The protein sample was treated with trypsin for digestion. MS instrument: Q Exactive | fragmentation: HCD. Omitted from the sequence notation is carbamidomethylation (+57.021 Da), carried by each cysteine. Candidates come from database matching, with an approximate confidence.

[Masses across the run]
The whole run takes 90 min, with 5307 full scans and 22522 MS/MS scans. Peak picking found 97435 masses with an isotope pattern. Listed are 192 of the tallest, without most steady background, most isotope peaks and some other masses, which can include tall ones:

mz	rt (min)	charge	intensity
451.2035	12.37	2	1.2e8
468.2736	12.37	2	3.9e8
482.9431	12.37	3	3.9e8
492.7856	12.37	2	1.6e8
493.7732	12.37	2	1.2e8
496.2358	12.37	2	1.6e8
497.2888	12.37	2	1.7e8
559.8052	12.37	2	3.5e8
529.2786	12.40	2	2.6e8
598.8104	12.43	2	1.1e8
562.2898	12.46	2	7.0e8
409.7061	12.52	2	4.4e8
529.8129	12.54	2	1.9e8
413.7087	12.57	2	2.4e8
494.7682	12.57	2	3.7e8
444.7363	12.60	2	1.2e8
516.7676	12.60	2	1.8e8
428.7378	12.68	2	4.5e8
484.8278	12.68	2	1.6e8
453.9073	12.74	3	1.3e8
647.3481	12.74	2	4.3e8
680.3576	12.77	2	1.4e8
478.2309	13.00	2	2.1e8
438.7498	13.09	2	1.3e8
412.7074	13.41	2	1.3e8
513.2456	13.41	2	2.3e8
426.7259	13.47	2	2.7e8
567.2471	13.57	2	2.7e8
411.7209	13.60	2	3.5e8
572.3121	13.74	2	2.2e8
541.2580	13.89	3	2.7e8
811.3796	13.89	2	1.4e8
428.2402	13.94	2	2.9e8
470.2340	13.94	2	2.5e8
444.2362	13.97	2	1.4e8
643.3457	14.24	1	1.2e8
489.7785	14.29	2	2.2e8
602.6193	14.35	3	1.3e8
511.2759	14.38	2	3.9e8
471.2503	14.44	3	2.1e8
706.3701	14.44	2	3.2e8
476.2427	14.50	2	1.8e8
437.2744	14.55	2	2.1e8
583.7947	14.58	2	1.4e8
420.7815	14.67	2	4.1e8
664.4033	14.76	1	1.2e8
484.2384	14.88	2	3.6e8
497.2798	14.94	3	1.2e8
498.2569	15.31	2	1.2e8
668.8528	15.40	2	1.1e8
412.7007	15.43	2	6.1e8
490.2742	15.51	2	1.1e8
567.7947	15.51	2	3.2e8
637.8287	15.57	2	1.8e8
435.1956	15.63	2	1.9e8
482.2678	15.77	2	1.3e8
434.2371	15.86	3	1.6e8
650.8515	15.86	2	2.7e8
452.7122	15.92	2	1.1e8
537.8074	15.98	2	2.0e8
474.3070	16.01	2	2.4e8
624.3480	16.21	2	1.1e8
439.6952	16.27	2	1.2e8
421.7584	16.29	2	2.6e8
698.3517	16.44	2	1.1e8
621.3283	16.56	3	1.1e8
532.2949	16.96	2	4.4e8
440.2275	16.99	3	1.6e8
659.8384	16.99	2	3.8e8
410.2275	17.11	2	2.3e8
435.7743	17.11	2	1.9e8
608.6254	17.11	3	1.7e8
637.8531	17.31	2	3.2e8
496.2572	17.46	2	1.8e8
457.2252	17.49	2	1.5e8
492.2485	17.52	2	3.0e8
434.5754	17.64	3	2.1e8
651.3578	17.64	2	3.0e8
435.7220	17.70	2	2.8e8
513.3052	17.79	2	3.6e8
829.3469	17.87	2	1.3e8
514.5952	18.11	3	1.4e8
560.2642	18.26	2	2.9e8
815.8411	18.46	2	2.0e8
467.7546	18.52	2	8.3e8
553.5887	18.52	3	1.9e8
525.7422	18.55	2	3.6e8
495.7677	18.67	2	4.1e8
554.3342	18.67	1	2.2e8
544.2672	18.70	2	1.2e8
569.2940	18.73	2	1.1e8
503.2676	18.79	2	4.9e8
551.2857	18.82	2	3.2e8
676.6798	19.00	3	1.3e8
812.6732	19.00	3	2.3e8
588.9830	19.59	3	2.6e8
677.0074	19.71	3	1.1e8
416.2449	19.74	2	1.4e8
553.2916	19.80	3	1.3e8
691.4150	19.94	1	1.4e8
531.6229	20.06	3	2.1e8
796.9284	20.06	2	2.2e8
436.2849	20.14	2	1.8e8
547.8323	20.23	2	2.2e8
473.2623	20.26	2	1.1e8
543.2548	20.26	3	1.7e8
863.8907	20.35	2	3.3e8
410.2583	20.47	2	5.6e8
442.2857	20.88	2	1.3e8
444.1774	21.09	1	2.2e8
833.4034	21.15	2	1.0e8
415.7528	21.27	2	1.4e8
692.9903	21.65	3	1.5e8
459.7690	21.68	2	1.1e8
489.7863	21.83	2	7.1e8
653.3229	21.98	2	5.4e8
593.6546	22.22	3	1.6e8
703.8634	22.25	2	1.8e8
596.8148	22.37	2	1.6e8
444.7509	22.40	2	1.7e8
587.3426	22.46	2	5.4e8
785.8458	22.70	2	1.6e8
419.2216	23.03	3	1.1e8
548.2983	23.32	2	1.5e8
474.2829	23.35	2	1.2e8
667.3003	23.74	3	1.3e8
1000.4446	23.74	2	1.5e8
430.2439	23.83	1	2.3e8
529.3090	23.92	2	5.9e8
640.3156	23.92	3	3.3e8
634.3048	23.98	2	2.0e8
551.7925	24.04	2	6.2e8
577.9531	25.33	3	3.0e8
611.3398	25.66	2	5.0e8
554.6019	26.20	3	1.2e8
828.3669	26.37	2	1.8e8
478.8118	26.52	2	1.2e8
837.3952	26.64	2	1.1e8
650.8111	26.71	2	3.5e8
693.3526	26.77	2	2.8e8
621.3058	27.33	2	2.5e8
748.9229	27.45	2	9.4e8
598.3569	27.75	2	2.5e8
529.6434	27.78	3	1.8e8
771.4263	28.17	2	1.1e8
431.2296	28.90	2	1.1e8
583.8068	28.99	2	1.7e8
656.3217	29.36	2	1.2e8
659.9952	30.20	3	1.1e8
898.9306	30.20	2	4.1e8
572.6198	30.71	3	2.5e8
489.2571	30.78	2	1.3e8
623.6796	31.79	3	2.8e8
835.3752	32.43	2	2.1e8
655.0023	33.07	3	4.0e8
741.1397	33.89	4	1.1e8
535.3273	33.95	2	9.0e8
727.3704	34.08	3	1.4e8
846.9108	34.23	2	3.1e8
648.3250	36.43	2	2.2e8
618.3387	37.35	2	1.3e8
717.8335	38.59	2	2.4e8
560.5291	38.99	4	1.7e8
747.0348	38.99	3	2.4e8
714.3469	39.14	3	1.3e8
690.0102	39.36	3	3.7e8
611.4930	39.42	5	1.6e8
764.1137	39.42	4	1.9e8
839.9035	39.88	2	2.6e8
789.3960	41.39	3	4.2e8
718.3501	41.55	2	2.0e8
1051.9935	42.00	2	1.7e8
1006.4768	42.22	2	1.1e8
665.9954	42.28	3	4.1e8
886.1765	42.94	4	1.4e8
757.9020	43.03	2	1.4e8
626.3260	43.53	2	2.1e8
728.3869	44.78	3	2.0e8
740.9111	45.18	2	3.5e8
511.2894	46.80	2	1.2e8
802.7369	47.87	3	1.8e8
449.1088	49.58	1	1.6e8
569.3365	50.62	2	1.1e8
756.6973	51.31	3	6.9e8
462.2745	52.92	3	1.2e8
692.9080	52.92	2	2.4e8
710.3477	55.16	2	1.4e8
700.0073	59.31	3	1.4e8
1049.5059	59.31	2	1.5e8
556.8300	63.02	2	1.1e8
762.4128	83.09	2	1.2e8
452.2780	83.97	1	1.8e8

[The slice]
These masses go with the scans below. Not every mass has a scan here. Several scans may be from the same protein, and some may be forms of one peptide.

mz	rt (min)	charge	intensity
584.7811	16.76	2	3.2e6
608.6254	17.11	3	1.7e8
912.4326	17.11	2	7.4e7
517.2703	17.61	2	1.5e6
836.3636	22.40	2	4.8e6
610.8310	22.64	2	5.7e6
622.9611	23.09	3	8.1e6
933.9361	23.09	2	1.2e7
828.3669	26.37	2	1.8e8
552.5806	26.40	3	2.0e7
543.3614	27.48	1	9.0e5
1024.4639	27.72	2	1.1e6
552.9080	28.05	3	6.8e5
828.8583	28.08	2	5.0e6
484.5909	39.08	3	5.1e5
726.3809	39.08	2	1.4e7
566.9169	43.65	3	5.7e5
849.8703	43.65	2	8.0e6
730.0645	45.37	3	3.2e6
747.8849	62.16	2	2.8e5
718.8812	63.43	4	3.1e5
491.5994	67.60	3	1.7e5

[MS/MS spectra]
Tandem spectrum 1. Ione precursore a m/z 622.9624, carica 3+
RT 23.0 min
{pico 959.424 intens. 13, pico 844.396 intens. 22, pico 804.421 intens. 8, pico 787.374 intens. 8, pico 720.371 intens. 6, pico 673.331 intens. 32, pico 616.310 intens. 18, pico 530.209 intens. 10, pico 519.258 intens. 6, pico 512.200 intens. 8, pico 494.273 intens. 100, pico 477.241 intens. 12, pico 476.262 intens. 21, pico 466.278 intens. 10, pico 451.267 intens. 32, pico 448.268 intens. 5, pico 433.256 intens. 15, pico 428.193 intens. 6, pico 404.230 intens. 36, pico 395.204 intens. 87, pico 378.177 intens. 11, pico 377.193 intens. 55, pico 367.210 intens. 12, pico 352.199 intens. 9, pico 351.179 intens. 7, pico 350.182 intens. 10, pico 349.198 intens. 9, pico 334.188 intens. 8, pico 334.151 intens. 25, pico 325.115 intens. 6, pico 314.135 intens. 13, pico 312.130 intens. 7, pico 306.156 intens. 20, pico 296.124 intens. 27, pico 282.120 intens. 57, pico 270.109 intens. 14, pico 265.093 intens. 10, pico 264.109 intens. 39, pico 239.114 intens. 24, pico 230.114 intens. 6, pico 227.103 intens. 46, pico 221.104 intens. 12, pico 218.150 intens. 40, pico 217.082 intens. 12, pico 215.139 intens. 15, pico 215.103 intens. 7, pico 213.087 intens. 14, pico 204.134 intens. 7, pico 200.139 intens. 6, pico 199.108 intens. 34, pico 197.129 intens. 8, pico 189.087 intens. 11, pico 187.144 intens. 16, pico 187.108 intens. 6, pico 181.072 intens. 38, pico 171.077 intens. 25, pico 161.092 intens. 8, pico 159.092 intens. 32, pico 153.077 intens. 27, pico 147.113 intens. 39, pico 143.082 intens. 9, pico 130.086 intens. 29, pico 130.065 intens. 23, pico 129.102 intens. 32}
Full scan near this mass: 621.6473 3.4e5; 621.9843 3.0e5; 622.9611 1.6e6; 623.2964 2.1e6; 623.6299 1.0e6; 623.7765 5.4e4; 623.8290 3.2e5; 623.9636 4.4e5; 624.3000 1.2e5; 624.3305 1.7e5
Possible sequences:
- [+43.0058]-HTIVPESTDGNGPDWAK (very likely, 90%)
Fragment assignments: 129.10 (y1-H2O), 130.09 (y1-NH3), 147.11 (y1), 153.08 (a1), 159.09 (immonium W), 161.09 (internal ST-CO), 171.08 (internal ST-H2O), 181.07 (b1), 187.14 (internal TI-CO), 189.09 (internal ST), 197.13 (internal VP), 199.11 (internal PE-CO), 200.14 (y2-H2O), 213.09 (internal PD), 215.14 (internal TI), 217.08 (internal ES), 218.15 (y2), 227.10 (internal PE), 264.11 (b2-H2O), 270.11 (internal GPD), 282.12 (b2), 296.12 (internal PES-H2O), 314.14 (internal PES), 367.21 (a3), 377.19 (b3-H2O), 395.20 (b3), 404.23 (y3), 466.28 (a4), 476.26 (b4-H2O), 494.27 (b4), 519.26 (y4), 530.21 (internal PESTD), 616.31 (y5), 673.33 (y6), 720.37 (b6), 787.37 (y7), 844.40 (y8), 959.42 (y9)

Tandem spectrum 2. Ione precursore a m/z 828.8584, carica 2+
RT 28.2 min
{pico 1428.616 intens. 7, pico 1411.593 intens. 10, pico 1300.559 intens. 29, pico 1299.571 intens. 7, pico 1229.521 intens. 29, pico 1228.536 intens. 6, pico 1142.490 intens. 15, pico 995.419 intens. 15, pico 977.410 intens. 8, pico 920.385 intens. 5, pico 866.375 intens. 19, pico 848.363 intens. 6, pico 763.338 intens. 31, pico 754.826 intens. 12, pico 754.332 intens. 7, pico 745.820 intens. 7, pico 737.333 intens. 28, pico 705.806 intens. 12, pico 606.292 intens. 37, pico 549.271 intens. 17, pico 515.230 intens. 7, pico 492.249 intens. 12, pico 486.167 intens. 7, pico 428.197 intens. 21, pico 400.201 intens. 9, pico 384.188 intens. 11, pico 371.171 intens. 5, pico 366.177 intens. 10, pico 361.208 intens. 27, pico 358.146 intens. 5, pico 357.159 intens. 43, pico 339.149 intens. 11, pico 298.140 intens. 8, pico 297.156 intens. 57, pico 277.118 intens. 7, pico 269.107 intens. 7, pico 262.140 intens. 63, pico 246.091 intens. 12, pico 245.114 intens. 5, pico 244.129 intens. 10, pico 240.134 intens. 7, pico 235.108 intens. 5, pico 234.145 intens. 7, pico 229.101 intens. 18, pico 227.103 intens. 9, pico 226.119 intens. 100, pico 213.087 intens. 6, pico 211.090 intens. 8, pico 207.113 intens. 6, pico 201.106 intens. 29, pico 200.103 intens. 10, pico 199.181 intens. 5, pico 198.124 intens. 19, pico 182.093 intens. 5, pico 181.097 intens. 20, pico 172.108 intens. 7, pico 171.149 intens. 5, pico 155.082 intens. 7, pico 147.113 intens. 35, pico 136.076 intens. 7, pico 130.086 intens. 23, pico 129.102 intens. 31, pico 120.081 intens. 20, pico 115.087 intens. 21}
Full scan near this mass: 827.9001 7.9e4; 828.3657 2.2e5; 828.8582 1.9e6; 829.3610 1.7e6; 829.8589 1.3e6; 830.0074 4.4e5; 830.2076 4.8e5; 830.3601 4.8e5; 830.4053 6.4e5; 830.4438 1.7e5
Possible sequences:
- MPQASFQ[+0.9840]EMGGMVDK (near certain, 99%)
Fragment assignments: 120.08 (immonium F), 129.10 (y1-H2O), 130.09 (y1-NH3), 147.11 (y1), 172.11 (internal QA-CO), 198.12 (internal PQ-CO), 200.10 (internal QA), 201.11 (a2), 207.11 (internal SF-CO), 211.09 (b2-H2O), 226.12 (internal PQ), 229.10 (b2), 235.11 (internal SF), 244.13 (y2-H2O), 245.11 (y2-NH3), 246.09 (internal MGG), 262.14 (y2), 277.12 (internal FQ[+0.9840]), 297.16 (internal PQA), 339.15 (b3-H2O), 357.16 (b3), 361.21 (y3), 384.19 (internal PQAS), 400.20 (a4), 428.20 (b4), 492.25 (y4), 515.23 (b5), 549.27 (y5), 606.29 (y6), 705.81 (y13-H2O(2+)), 737.33 (y7), 754.33 (y14-H2O(2+)), 754.83 (y14-NH3(2+)), 763.34 (y14(2+)), 848.36 (y8-H2O), 866.38 (y8), 920.39 (b8), 977.41 (y9-H2O), 995.42 (y9), 1142.49 (y10), 1229.52 (y11), 1300.56 (y12), 1411.59 (y13-NH3), 1428.62 (y13)

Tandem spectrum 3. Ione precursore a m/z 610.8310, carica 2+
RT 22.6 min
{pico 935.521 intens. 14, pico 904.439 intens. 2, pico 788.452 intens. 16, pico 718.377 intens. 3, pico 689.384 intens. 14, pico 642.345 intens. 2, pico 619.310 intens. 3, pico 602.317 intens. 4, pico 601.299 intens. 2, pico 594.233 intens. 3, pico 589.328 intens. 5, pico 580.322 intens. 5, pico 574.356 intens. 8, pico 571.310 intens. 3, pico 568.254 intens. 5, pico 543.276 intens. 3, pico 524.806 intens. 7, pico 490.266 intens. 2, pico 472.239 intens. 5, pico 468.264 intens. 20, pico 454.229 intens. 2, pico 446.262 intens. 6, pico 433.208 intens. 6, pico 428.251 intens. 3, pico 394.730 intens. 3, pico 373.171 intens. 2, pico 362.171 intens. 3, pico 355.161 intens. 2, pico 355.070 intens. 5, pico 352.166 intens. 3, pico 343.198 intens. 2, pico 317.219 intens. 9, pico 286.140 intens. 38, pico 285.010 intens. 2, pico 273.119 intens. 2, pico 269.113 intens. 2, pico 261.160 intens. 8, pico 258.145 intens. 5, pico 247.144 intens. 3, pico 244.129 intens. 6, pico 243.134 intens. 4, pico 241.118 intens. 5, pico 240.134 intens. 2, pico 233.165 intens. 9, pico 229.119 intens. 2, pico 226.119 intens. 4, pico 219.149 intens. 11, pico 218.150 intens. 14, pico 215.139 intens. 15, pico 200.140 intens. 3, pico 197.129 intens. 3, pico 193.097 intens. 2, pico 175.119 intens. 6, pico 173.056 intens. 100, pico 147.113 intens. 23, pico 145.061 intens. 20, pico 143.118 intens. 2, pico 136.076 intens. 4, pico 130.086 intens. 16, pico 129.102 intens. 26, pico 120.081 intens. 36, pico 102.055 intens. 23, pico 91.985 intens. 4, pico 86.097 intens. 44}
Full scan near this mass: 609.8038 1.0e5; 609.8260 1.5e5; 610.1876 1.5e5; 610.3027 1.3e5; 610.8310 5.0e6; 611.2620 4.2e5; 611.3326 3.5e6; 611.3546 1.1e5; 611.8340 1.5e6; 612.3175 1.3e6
Possible sequences:
- [+43.0058]-EIFVDKEVAK (very likely, 90%)
Fragment assignments: 86.10 (immonium L/I), 102.06 (immonium E), 120.08 (immonium F), 129.10 (y1-H2O), 130.09 (y1-NH3), 145.06 (a1), 147.11 (y1), 173.06 (b1), 200.14 (y2-H2O), 218.15 (y2), 219.15 (internal FV-CO), 229.12 (internal EV), 233.17 (internal IF-CO), 244.13 (internal DK), 247.14 (internal FV), 258.15 (a2), 261.16 (internal IF), 286.14 (b2), 317.22 (y3), 343.20 (internal VDK), 355.16 (internal DKE-H2O), 362.17 (internal FVD), 373.17 (internal DKE), 394.73 (y7(2+)), 428.25 (y4-H2O), 433.21 (b3), 446.26 (y4), 468.26 (y8(2+)), 472.24 (internal VDKE), 490.27 (internal FVDK), 524.81 (y9(2+)), 574.36 (y5), 602.32 (precursor-NH3(2+)), 689.38 (y6), 788.45 (y7), 904.44 (b7), 935.52 (y8)

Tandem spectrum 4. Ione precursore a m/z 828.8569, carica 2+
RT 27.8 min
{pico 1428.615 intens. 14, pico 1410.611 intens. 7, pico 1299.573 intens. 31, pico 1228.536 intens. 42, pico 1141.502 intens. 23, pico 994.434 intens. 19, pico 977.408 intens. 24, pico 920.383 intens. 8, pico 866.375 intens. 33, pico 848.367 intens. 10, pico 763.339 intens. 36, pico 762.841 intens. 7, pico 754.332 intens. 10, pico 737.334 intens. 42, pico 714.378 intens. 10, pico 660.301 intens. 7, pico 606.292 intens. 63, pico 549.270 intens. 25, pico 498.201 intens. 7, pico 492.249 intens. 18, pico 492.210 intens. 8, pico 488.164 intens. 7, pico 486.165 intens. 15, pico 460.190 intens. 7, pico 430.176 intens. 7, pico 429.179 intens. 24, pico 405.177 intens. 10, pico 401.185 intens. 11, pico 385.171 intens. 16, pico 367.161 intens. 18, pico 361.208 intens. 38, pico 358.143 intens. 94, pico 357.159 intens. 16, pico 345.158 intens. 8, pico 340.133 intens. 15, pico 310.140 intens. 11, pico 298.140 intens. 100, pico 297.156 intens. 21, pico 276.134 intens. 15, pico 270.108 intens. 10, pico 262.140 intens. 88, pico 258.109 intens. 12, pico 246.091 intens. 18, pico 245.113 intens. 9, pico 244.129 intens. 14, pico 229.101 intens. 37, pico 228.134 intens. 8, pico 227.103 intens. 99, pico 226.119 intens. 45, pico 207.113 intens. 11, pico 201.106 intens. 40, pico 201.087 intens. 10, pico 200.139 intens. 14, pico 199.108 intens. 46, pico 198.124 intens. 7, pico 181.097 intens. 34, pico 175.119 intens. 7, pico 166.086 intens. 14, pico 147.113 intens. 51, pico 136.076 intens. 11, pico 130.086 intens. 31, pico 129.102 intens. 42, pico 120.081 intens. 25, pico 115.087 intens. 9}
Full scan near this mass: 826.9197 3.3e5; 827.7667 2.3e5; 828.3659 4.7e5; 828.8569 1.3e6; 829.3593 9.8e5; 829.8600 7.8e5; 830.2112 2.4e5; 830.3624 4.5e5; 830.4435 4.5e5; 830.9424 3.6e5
The same precursor as scan 2 and at about the same time. A modification may sit on another residue here, which would move the fragments between the two sites. Recurring here: that scan's y3, y4, y5, y6, y7, y8, y13 and y14(2+).
Possible sequences:
- MPQ[+0.9840]ASFQEMGGMVDK (near certain, 99%)
Fragment assignments: 120.08 (immonium F), 129.10 (y1-H2O), 130.09 (y1-NH3), 147.11 (y1), 199.11 (internal PQ[+0.9840]-CO), 201.09 (internal Q[+0.9840]A), 201.11 (a2), 227.10 (internal PQ[+0.9840]), 229.10 (b2), 244.13 (y2-H2O), 245.11 (y2-NH3), 246.09 (internal MGG), 258.11 (internal QE), 262.14 (y2), 276.13 (internal FQ), 298.14 (internal PQ[+0.9840]A), 340.13 (b3-H2O), 345.16 (internal GGMV), 358.14 (b3), 361.21 (y3), 385.17 (internal PQ[+0.9840]AS), 401.19 (a4), 405.18 (internal FQE), 429.18 (b4), 492.21 (internal SFQE), 492.25 (y4), 498.20 (b5-H2O), 549.27 (y5), 606.29 (y6), 660.30 (internal PQ[+0.9840]ASFQ), 737.33 (y7), 754.33 (y14-H2O(2+)), 763.34 (y14(2+)), 848.37 (y8-H2O), 866.38 (y8), 920.38 (b8), 977.41 (y9-NH3), 994.43 (y9), 1141.50 (y10), 1228.54 (y11), 1299.57 (y12), 1410.61 (y13-H2O), 1428.62 (y13)

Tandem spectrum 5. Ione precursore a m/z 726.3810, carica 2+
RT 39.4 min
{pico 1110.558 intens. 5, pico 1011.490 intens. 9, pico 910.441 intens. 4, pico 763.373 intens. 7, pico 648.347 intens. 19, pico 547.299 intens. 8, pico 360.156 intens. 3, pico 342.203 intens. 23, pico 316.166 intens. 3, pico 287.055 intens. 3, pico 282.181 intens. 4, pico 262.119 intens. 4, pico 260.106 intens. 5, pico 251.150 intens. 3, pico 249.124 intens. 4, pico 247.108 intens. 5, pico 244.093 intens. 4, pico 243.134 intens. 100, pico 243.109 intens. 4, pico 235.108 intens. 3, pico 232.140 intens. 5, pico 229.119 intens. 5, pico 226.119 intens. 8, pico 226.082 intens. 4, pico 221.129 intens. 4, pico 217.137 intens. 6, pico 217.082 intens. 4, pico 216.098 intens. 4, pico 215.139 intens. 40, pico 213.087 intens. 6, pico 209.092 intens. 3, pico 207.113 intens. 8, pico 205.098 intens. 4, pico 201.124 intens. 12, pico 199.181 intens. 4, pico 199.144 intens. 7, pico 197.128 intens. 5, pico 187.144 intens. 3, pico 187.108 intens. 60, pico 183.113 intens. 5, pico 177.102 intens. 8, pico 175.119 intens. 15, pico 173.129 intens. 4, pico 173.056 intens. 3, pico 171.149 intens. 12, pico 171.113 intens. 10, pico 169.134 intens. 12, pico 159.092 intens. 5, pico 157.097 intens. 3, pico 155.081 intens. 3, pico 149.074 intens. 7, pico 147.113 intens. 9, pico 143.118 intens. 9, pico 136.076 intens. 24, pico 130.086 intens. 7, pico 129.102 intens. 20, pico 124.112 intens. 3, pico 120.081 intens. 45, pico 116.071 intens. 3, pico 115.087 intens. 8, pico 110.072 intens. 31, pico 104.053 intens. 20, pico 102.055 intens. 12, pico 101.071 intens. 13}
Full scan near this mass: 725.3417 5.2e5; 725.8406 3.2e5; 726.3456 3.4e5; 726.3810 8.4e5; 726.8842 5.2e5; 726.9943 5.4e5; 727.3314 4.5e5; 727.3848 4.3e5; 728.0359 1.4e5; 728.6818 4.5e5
Possible sequences:
- LEVVTFDTPFAGR (near certain, 99%)
Fragment assignments: 102.06 (immonium E), 120.08 (immonium F), 171.15 (internal VV-CO), 173.13 (internal VT-CO), 175.12 (y1), 183.11 (internal VT-H2O), 199.14 (internal VV), 201.12 (internal VT), 215.14 (a2), 217.08 (internal DT), 221.13 (internal TF-CO), 229.12 (internal EV), 232.14 (y2), 243.13 (b2), 249.12 (internal TF), 316.17 (y6-NH3(2+)), 342.20 (b3), 547.30 (y5), 648.35 (y6), 763.37 (y7), 910.44 (y8), 1011.49 (y9), 1110.56 (y10)

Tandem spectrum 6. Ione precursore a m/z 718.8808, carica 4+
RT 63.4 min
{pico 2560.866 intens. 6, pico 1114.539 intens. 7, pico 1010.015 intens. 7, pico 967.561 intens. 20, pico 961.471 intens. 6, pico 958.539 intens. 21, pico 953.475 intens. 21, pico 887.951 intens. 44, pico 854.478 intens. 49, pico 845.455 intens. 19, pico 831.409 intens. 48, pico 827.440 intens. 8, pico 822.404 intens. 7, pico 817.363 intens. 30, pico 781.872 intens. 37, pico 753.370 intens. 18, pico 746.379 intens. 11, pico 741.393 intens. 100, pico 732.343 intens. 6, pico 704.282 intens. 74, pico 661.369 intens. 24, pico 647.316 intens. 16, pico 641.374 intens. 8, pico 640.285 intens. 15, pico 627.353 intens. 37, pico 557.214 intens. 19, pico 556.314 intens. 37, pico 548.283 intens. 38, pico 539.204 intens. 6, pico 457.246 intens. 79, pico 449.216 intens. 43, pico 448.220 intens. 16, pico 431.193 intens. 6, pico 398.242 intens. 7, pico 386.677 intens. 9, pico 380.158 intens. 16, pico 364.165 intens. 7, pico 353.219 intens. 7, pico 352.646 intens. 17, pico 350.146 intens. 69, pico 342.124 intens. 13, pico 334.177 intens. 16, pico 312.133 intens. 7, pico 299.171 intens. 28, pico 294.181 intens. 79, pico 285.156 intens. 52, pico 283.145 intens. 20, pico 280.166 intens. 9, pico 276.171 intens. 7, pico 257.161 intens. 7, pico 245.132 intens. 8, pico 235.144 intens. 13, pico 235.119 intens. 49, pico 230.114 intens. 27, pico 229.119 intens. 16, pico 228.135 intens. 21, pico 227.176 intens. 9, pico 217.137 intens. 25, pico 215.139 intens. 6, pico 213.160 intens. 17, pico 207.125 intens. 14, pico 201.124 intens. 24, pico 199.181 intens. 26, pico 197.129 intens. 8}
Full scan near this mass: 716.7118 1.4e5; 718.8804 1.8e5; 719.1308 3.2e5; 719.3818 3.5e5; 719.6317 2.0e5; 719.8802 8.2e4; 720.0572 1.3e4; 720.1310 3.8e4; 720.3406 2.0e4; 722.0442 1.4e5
Possible sequences:
- GHM[+15.9949]TNFLPSIPHDVVLMLINAVYFK (near certain, 99%)
Fragment assignments: 199.18 (internal LI-CO), 201.12 (internal SI), 207.13 (internal PH-CO), 213.16 (internal VL), 217.14 (internal LM-CO), 227.18 (internal LI), 228.14 (internal IN), 235.12 (internal PH), 245.13 (internal LM), 276.17 (y2-H2O), 285.16 (internal NAV), 294.18 (y2), 299.17 (internal INA), 334.18 (internal AVY), 342.12 (b3), 350.15 (internal PHD), 352.65 (b6(2+)), 398.24 (internal INAV), 448.22 (internal NAVY), 449.22 (internal PHDV), 457.25 (y3), 539.20 (b5-H2O), 548.28 (internal PHDVV), 556.31 (y4), 557.21 (b5), 627.35 (y5), 640.29 (b6-CH4SO), 647.32 (internal PSIPHD), 661.37 (internal PHDVVL), 704.28 (b6), 732.34 (b13(2+)), 741.39 (y6), 753.37 (b7-CH4SO), 781.87 (b14(2+)), 817.36 (b7), 822.40 (b15-H2O(2+)), 831.41 (b15(2+)), 854.48 (y7), 887.95 (b16(2+)), 953.48 (b17(2+)), 967.56 (y8), 1010.02 (b18(2+)), 1114.54 (b10)

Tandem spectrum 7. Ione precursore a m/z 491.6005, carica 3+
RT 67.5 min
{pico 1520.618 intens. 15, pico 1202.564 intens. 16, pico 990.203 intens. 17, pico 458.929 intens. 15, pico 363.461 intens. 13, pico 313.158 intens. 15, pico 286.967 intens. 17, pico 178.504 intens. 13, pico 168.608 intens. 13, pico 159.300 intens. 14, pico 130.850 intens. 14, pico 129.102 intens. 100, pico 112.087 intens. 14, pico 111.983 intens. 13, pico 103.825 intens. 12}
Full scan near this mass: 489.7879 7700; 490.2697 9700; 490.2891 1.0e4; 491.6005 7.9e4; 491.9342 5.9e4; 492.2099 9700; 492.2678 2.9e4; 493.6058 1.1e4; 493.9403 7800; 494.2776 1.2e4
Possible sequences:
- KKNDELNAWLNK (toss-up, 50%)
Fragment assignments: 129.10 (b2(2+))

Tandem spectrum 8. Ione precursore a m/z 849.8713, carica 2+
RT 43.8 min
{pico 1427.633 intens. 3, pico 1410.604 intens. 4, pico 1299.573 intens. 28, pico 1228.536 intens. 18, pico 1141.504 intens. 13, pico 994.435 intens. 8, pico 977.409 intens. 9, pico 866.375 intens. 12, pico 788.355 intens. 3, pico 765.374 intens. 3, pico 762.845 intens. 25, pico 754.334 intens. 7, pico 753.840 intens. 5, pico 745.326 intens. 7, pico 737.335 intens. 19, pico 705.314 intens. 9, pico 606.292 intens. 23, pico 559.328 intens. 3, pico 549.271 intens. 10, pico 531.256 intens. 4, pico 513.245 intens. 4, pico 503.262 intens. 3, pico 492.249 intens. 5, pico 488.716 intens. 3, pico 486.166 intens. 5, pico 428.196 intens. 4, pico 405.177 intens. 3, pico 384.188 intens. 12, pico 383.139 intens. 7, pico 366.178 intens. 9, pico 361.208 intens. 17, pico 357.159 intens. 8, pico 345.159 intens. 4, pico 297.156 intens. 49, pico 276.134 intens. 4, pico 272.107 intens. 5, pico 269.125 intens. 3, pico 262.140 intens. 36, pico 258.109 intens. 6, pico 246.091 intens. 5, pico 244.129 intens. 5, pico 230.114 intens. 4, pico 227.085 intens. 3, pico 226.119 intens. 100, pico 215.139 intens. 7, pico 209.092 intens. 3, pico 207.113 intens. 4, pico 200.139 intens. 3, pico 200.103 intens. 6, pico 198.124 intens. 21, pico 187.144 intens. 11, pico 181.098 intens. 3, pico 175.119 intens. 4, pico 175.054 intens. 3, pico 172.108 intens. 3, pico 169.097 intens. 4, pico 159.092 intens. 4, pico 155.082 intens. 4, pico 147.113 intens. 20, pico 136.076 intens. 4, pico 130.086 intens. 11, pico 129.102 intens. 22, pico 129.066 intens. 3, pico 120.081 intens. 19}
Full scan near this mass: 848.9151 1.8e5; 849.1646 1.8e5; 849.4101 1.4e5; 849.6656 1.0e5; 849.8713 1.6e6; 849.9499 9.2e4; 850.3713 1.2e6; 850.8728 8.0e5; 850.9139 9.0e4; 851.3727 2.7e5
Compared with scan 2, the neutral mass is about 42.03 Da heavier. Shared peaks include that scan's y1, y2, y3, y4, y5, y6, y7 and y8.
Possible sequences:
- [+43.0058]-MPQASFQEMGGMVDK (very likely, 85%)
Fragment assignments: 120.08 (immonium F), 129.10 (y1-H2O), 130.09 (y1-NH3), 147.11 (y1), 172.11 (internal QA-CO), 175.05 (b1), 198.12 (internal PQ-CO), 200.10 (internal QA), 226.12 (internal PQ), 230.11 (internal QE-CO), 244.13 (y2-H2O), 246.09 (internal MGG), 258.11 (internal QE), 262.14 (y2), 272.11 (b2), 276.13 (internal FQ), 297.16 (internal PQA), 345.16 (internal GGMV), 361.21 (y3), 383.14 (b3-NH3), 384.19 (internal PQAS), 405.18 (internal FQE), 488.72 (y9-H2O(2+)), 492.25 (y4), 531.26 (y5-H2O), 549.27 (y5), 606.29 (y6), 737.34 (y7), 753.84 (y14-H2O(2+)), 754.33 (y14-NH3(2+)), 762.85 (y14(2+)), 866.38 (y8), 977.41 (y9-NH3), 994.44 (y9), 1141.50 (y10), 1228.54 (y11), 1299.57 (y12), 1410.60 (y13-NH3), 1427.63 (y13)

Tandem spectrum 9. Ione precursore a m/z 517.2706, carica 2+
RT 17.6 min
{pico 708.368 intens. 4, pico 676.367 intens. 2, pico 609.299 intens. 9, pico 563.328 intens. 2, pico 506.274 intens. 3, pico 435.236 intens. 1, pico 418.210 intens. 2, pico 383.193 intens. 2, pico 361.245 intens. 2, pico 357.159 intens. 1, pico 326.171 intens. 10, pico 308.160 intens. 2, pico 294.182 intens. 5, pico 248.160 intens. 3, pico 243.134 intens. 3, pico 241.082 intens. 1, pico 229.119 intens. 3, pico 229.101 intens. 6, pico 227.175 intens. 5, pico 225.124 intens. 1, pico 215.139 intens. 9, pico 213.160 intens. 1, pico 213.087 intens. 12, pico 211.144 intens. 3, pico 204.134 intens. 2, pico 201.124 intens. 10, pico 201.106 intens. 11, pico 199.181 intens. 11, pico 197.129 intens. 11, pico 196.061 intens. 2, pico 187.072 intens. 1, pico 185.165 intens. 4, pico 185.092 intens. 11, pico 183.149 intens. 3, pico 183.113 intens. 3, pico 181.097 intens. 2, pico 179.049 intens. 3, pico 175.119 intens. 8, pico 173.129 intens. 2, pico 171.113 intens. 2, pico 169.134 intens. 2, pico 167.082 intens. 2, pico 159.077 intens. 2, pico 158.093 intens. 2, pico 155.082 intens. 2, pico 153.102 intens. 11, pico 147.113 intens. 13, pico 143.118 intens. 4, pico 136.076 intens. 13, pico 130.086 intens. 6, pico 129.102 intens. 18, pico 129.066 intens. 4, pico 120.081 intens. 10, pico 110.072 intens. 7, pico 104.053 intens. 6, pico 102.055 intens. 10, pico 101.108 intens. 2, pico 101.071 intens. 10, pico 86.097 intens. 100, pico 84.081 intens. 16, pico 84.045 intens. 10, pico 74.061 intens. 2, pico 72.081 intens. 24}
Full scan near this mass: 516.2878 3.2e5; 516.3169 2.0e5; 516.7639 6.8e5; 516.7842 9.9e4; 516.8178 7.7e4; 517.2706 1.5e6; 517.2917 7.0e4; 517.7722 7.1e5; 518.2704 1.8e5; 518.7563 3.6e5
Possible sequences:
- DPLVSSPYR (near certain, 99%)
Fragment assignments: 72.08 (immonium V), 86.10 (immonium L/I), 136.08 (immonium Y), 158.09 (y1-NH3), 175.12 (y1), 183.15 (internal PL-CO), 185.09 (a2), 185.17 (internal LV-CO), 211.14 (internal PL), 213.09 (b2), 213.16 (internal LV), 308.16 (b3-H2O), 326.17 (b3), 418.21 (y3-NH3), 435.24 (y3), 609.30 (y5), 708.37 (y6)

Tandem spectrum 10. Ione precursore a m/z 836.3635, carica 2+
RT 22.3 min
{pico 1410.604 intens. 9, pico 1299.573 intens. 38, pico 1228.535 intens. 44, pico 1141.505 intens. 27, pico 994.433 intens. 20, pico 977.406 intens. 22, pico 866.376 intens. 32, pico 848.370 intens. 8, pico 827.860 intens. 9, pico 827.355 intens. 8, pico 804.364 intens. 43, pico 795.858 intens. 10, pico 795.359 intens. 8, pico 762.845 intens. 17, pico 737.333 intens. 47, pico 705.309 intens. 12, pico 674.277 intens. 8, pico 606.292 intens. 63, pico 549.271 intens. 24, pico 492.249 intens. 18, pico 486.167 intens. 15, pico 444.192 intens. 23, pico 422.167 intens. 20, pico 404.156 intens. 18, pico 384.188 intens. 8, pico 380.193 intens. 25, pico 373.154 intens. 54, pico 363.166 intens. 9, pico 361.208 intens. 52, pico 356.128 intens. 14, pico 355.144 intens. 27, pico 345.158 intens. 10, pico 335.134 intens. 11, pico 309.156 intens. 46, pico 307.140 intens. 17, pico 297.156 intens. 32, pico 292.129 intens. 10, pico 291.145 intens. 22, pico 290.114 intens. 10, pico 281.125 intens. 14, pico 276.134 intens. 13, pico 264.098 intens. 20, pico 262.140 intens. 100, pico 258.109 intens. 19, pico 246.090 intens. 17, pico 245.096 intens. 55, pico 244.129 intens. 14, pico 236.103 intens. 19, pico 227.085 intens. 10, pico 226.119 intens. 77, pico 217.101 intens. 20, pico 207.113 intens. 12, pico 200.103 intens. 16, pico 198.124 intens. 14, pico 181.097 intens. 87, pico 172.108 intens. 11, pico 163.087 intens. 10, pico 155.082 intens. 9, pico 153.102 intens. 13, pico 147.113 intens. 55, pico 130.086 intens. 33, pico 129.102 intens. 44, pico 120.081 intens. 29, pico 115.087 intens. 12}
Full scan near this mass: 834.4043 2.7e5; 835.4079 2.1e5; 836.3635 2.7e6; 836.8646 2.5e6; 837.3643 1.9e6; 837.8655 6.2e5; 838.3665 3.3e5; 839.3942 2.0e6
Compared with scan 2, the neutral mass is about 15.01 Da heavier. Recurring here: that scan's y1, y2, y3, y4, y5, y6, y7 and y8.
Possible sequences:
- M[+15.9949]PQASFQEMGGMVDK (near certain, 99%)
Fragment assignments: 120.08 (immonium F), 129.10 (y1-H2O), 130.09 (y1-NH3), 147.11 (y1), 172.11 (internal QA-CO), 181.10 (b2-CH4SO), 198.12 (internal PQ-CO), 200.10 (internal QA), 217.10 (a2), 226.12 (internal PQ), 227.09 (b2-H2O), 244.13 (y2-H2O), 245.10 (b2), 246.09 (internal MGG), 258.11 (internal QE), 262.14 (y2), 276.13 (internal FQ), 297.16 (internal PQA), 309.16 (b3-CH4SO), 345.16 (a3), 355.14 (b3-H2O), 356.13 (b3-NH3), 361.21 (y3), 363.17 (internal SFQ), 373.15 (b3), 380.19 (b4-CH4SO), 384.19 (internal PQAS), 444.19 (b4), 492.25 (y4), 549.27 (y5), 606.29 (y6), 705.31 (y13-H2O(2+)), 737.33 (y7), 762.85 (y14(2+)), 804.36 (precursor-CH4SO(2+)), 827.36 (precursor-H2O(2+)), 827.86 (precursor-H2O(2+) isotope), 848.37 (y8-H2O), 866.38 (y8), 977.41 (y9-NH3), 994.43 (y9), 1141.51 (y10), 1228.54 (y11), 1299.57 (y12)

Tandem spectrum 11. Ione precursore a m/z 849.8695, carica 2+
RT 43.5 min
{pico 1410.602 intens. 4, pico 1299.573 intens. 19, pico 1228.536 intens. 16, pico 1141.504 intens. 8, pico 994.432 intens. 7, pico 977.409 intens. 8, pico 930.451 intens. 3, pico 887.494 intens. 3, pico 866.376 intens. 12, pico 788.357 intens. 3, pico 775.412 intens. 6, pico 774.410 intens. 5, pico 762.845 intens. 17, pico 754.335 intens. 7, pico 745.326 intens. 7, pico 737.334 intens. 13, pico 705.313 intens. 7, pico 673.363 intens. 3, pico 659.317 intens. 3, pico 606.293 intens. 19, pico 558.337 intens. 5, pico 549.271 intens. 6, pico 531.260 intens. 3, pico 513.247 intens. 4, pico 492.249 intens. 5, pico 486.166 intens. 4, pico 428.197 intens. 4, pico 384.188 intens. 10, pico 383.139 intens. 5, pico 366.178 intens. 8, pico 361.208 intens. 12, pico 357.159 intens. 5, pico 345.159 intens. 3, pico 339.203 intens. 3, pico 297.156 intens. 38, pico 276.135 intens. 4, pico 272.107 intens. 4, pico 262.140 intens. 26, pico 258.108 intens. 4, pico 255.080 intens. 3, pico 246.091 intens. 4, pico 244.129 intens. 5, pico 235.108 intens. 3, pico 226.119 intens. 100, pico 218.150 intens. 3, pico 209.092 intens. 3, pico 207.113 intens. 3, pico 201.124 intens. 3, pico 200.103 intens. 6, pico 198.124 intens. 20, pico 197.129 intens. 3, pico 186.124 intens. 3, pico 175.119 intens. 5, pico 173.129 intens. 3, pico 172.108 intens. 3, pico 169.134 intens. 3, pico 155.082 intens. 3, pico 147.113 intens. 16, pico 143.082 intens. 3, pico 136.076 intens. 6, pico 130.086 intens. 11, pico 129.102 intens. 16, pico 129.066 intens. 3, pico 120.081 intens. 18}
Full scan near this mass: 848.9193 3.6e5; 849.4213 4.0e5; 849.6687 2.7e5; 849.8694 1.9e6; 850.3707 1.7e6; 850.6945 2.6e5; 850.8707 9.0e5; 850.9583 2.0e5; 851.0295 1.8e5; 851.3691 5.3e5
The same precursor as scan 8 and at about the same time. Shared peaks include that scan's y6, y7, y8, y9, y10, y11, y12 and y14(2+).
Possible sequences:
- [+43.0058]-MPQASFQEMGGMVDK (very likely, 85%)
Fragment assignments: 120.08 (immonium F), 129.10 (y1-H2O), 130.09 (y1-NH3), 147.11 (y1), 172.11 (internal QA-CO), 198.12 (internal PQ-CO), 200.10 (internal QA), 207.11 (internal SF-CO), 226.12 (internal PQ), 235.11 (internal SF), 244.13 (y2-H2O), 246.09 (internal MGG), 258.11 (internal QE), 262.14 (y2), 272.11 (b2), 276.14 (internal FQ), 297.16 (internal PQA), 345.16 (internal GGMV), 361.21 (y3), 383.14 (b3-NH3), 384.19 (internal PQAS), 492.25 (y4), 531.26 (y5-H2O), 549.27 (y5), 606.29 (y6), 659.32 (internal PQASFQ), 737.33 (y7), 754.34 (y14-NH3(2+)), 762.85 (y14(2+)), 866.38 (y8), 977.41 (y9-NH3), 994.43 (y9), 1141.50 (y10), 1228.54 (y11), 1299.57 (y12), 1410.60 (y13-NH3)

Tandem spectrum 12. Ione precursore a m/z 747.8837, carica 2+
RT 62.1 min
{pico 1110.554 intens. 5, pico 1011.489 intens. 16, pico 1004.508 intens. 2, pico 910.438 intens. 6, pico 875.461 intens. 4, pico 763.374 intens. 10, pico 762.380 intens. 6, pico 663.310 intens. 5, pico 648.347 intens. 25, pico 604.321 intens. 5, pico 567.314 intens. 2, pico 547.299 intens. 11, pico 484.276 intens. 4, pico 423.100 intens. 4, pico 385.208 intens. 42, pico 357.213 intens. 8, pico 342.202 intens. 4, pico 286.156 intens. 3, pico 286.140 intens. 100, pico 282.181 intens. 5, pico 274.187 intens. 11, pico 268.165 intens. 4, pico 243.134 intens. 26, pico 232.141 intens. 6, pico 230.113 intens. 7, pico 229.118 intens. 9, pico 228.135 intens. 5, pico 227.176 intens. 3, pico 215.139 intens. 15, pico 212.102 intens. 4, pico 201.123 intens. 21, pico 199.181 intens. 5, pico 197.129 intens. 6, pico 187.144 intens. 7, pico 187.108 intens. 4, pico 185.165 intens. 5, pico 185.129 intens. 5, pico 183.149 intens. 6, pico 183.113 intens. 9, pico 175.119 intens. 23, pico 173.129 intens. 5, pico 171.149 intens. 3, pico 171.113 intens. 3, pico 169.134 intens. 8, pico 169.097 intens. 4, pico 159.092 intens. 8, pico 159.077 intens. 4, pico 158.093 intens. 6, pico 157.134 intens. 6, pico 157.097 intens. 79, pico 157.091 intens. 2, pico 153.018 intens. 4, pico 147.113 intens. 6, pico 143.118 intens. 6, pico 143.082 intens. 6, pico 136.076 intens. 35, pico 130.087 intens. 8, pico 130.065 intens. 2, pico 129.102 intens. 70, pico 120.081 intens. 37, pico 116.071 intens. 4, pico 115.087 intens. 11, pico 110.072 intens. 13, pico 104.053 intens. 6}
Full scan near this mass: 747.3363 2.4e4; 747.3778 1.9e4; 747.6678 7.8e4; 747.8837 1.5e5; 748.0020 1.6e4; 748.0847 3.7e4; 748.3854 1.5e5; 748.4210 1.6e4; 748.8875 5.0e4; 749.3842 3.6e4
Compared with scan 5, the neutral mass is about 43.01 Da heavier. Recurring here: scan 5's y1, y2, y5, y6, y7, y8, y9 and y10. Moved by the same mass: that scan's b2 to 286.14, b3 to 385.21.
Possible sequences:
- [+43.0058]-LEVVTFDTPFAGR (very likely, 90%)
Fragment assignments: 120.08 (immonium F), 129.10 (a1), 157.10 (b1), 158.09 (y1-NH3), 173.13 (internal VT-CO), 175.12 (y1), 183.11 (internal VT-H2O), 201.12 (internal VT), 229.12 (internal EV), 232.14 (y2), 286.14 (b2), 357.21 (a3), 385.21 (b3), 484.28 (b4), 547.30 (y5), 567.31 (b5-H2O), 648.35 (y6), 763.37 (y7), 910.44 (y8), 1011.49 (y9), 1110.55 (y10)

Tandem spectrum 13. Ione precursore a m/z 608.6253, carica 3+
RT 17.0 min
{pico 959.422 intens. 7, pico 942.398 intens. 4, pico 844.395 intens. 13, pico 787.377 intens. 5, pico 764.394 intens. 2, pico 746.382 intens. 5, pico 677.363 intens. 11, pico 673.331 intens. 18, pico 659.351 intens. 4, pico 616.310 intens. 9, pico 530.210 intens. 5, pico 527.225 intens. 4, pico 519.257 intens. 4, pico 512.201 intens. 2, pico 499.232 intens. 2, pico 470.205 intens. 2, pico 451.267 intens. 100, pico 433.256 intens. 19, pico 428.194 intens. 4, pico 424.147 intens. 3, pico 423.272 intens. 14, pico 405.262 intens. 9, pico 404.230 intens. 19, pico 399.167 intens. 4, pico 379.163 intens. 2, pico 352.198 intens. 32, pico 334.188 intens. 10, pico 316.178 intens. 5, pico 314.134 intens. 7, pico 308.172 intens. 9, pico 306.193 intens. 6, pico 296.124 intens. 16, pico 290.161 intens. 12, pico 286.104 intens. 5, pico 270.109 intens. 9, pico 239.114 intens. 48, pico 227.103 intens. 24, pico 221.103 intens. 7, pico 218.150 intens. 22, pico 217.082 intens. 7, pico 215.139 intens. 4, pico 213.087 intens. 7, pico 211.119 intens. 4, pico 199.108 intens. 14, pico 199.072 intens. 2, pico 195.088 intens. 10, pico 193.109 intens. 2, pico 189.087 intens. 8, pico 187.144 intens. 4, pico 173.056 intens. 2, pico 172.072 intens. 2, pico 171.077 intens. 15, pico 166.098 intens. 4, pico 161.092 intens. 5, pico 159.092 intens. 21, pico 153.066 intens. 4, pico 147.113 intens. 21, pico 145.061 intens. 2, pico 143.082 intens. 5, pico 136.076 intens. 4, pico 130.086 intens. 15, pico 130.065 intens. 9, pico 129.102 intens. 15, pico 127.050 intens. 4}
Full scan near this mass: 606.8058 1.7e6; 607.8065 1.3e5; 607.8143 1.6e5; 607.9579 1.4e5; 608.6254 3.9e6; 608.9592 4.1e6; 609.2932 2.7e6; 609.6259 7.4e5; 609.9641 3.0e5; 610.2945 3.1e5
Relative to scan 1, the neutral mass is about 43.01 Da lighter. Recurring here: scan 1's y2, y3, y4, y5, y6, y7, y8 and y9. Shifted by that mass: scan 1's b2 to 239.11, b3 to 352.20, b4 to 451.27, b6 to 677.36.
Possible sequences:
- HTIVPESTDGNGPDWAK (near certain, 99%)
Fragment assignments: 129.10 (y1-H2O), 130.09 (y1-NH3), 145.06 (internal DG-CO), 147.11 (y1), 159.09 (immonium W), 161.09 (internal ST-CO), 171.08 (internal ST-H2O), 172.07 (internal GN), 173.06 (internal DG), 187.14 (internal TI-CO), 189.09 (internal ST), 199.07 (internal ES-H2O), 199.11 (internal PE-CO), 211.12 (a2), 213.09 (internal PD), 215.14 (internal TI), 217.08 (internal ES), 218.15 (y2), 221.10 (b2-H2O), 227.10 (internal PE), 239.11 (b2), 270.11 (internal GPD), 296.12 (internal PES-H2O), 314.13 (internal PES), 334.19 (b3-H2O), 352.20 (b3), 399.17 (internal PDW), 404.23 (y3), 423.27 (a4), 433.26 (b4-H2O), 451.27 (b4), 470.21 (internal PDWA), 519.26 (y4), 530.21 (internal PESTD), 616.31 (y5), 659.35 (b6-H2O), 673.33 (y6), 677.36 (b6), 746.38 (b7-H2O), 764.39 (b7), 787.38 (y7), 844.40 (y8), 942.40 (y9-NH3), 959.42 (y9)

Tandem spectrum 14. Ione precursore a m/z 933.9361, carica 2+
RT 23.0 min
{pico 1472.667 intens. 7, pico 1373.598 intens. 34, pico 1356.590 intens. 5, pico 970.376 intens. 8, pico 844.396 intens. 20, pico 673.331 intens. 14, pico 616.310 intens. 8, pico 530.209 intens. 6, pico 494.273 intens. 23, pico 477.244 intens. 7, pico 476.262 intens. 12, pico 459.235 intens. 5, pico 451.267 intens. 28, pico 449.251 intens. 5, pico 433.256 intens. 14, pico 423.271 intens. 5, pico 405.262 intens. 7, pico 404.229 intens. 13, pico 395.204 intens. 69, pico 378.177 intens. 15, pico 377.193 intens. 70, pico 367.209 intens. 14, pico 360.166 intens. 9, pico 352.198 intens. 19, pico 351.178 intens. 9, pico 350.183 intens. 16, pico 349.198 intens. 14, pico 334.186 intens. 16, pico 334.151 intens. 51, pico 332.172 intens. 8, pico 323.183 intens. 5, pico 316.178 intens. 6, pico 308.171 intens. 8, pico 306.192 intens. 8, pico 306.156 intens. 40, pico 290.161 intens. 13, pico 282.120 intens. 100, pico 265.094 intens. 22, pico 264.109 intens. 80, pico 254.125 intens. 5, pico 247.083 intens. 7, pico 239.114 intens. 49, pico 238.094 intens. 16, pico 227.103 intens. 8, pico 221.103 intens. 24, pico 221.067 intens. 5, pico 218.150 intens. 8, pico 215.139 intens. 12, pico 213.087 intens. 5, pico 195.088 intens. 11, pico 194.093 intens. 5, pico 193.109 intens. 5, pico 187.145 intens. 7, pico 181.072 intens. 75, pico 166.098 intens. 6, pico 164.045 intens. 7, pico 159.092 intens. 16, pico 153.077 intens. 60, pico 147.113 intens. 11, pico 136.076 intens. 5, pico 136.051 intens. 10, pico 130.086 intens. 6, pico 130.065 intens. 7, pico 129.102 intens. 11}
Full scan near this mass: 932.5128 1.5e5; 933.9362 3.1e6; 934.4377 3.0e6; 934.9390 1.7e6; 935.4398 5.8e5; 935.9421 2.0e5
The same neutral mass as scan 1, at another charge and at about the same time. Recurring here: that scan's b3, b4, y1, y2, y3, y5, y6 and y8.
Possible sequences:
- [+43.0058]-HTIVPESTDGNGPDWAK (very likely, 90%)
Fragment assignments: 129.10 (y1-H2O), 130.09 (y1-NH3), 147.11 (y1), 153.08 (a1), 159.09 (immonium W), 181.07 (b1), 187.15 (internal TI-CO), 213.09 (internal PD), 215.14 (internal TI), 218.15 (y2), 227.10 (internal PE), 254.13 (a2), 264.11 (b2-H2O), 282.12 (b2), 367.21 (a3), 377.19 (b3-H2O), 395.20 (b3), 404.23 (y3), 476.26 (b4-H2O), 494.27 (b4), 530.21 (internal PESTD), 616.31 (y5), 673.33 (y6), 844.40 (y8), 1373.60 (y13), 1472.67 (y14)

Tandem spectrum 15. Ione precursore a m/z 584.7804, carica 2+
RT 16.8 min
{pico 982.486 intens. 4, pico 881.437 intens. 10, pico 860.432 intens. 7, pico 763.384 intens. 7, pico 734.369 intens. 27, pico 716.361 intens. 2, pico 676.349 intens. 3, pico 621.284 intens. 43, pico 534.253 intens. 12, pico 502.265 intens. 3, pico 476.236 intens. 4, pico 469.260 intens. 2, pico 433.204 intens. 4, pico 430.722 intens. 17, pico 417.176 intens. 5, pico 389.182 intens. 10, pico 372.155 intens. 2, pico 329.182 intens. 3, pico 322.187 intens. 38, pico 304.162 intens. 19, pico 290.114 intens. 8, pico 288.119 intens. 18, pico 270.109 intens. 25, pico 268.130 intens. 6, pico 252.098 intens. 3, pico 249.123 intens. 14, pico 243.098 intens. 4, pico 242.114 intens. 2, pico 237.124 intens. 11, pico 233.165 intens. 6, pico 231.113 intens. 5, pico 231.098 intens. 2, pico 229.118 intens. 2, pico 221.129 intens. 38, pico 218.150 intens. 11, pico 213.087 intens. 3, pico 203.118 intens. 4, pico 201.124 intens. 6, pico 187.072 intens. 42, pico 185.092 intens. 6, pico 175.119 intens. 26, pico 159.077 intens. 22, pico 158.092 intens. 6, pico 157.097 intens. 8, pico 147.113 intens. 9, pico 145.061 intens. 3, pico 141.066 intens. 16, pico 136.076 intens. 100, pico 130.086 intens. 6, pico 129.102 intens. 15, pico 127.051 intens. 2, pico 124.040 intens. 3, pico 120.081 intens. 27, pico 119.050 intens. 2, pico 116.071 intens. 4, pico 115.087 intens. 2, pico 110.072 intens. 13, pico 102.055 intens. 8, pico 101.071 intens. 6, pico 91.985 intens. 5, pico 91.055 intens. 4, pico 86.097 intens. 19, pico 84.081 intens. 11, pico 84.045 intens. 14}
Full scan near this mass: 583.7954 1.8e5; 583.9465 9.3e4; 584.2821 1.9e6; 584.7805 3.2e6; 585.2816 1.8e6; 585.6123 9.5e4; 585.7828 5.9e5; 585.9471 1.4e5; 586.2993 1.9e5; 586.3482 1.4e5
Possible sequences:
- GETFLSTEER (near certain, 99%)
Fragment assignments: 84.05 (immonium E-H2O), 86.10 (immonium L/I), 102.06 (immonium E), 120.08 (immonium F), 158.09 (y1-NH3), 159.08 (a2), 175.12 (y1), 187.07 (b2), 201.12 (internal LS), 213.09 (internal ET-H2O), 221.13 (internal TF-CO), 231.10 (internal ET), 231.11 (internal TF-H2O), 249.12 (internal TF), 270.11 (b3-H2O), 288.12 (b3), 304.16 (y2), 417.18 (b4-H2O), 433.20 (y3), 534.25 (y4), 621.28 (y5), 716.36 (y6-H2O), 734.37 (y6), 881.44 (y7), 982.49 (y8)

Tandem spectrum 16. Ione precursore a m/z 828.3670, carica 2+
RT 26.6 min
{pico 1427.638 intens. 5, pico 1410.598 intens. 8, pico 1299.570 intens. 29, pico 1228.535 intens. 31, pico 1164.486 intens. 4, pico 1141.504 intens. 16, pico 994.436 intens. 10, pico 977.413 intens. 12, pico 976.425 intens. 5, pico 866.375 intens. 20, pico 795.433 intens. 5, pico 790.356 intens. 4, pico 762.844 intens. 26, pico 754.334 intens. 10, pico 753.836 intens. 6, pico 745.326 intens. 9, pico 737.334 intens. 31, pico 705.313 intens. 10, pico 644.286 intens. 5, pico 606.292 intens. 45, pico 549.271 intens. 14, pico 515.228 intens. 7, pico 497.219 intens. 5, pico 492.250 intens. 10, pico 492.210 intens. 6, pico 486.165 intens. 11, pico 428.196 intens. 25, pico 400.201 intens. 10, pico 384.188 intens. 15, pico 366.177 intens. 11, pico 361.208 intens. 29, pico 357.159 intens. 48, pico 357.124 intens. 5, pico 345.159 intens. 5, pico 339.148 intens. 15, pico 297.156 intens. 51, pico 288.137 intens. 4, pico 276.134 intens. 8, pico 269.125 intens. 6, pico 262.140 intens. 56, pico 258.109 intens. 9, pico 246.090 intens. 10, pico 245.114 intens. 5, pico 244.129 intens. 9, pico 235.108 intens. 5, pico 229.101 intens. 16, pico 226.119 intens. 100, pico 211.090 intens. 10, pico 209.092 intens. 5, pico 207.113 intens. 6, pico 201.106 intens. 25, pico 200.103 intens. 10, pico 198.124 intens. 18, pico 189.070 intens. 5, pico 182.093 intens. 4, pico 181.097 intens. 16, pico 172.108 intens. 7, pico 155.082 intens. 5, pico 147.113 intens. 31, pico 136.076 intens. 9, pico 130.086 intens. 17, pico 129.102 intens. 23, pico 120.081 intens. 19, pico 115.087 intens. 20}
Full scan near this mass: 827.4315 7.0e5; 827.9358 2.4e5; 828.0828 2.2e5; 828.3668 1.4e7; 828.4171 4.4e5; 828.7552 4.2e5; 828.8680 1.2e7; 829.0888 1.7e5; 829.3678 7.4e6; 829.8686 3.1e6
Against scan 4, this peptide measures about 0.98 Da lighter. Recurring here: that scan's y5, y6, y7, y8, y9, y10, y11 and y12. Moved by the same mass, divided by the ion's charge: that scan's b3 to 357.16, b4 to 428.20, y13 to 1427.64, y14(2+) to 762.84.
Possible sequences:
- MPQASFQEMGGMVDK (near certain, 99%)
Fragment assignments: 120.08 (immonium F), 129.10 (y1-H2O), 130.09 (y1-NH3), 147.11 (y1), 172.11 (internal QA-CO), 189.07 (internal MG), 198.12 (internal PQ-CO), 200.10 (internal QA), 201.11 (a2), 207.11 (internal SF-CO), 211.09 (b2-H2O), 226.12 (internal PQ), 229.10 (b2), 235.11 (internal SF), 244.13 (y2-H2O), 245.11 (y2-NH3), 246.09 (internal MGG), 258.11 (internal QE), 262.14 (y2), 276.13 (internal FQ), 288.14 (internal GMV), 297.16 (internal PQA), 339.15 (b3-H2O), 345.16 (internal GGMV), 357.16 (b3), 361.21 (y3), 384.19 (internal PQAS), 400.20 (a4), 428.20 (b4), 492.21 (internal SFQE), 492.25 (y4), 497.22 (b5-H2O), 515.23 (b5), 549.27 (y5), 606.29 (y6), 644.29 (b6-H2O), 705.31 (y13-H2O(2+)), 737.33 (y7), 753.84 (y14-H2O(2+)), 754.33 (y14-NH3(2+)), 762.84 (y14(2+)), 790.36 (b7), 866.38 (y8), 976.43 (y9-H2O), 977.41 (y9-NH3), 994.44 (y9), 1141.50 (y10), 1164.49 (b11), 1228.54 (y11), 1299.57 (y12), 1410.60 (y13-NH3), 1427.64 (y13)

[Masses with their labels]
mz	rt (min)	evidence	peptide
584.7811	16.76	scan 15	GETFLSTEER
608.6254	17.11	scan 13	HTIVPESTDGNGPDWAK
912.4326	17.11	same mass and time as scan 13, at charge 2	HTIVPESTDGNGPDWAK
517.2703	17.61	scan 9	DPLVSSPYR
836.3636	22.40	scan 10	M[+15.9949]PQASFQEMGGMVDK
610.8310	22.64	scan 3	[+43.0058]-EIFVDKEVAK
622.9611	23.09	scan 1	[+43.0058]-HTIVPESTDGNGPDWAK
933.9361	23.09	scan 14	[+43.0058]-HTIVPESTDGNGPDWAK
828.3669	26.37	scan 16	MPQASFQEMGGMVDK
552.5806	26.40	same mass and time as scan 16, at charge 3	MPQASFQEMGGMVDK
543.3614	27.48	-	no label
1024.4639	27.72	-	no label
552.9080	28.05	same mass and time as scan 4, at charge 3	MPQ[+0.9840]ASFQEMGGMVDK
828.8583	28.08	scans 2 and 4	MPQ[+0.9840]ASFQEMGGMVDK
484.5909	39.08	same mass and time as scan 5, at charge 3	LEVVTFDTPFAGR
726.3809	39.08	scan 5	LEVVTFDTPFAGR
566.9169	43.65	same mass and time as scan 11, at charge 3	[+43.0058]-MPQASFQEMGGMVDK
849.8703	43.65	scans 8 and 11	[+43.0058]-MPQASFQEMGGMVDK
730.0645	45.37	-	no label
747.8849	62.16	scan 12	[+43.0058]-LEVVTFDTPFAGR
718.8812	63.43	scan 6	GHM[+15.9949]TNFLPSIPHDVVLMLINAVYFK
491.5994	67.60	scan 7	KKNDELNAWLNK (uncertain)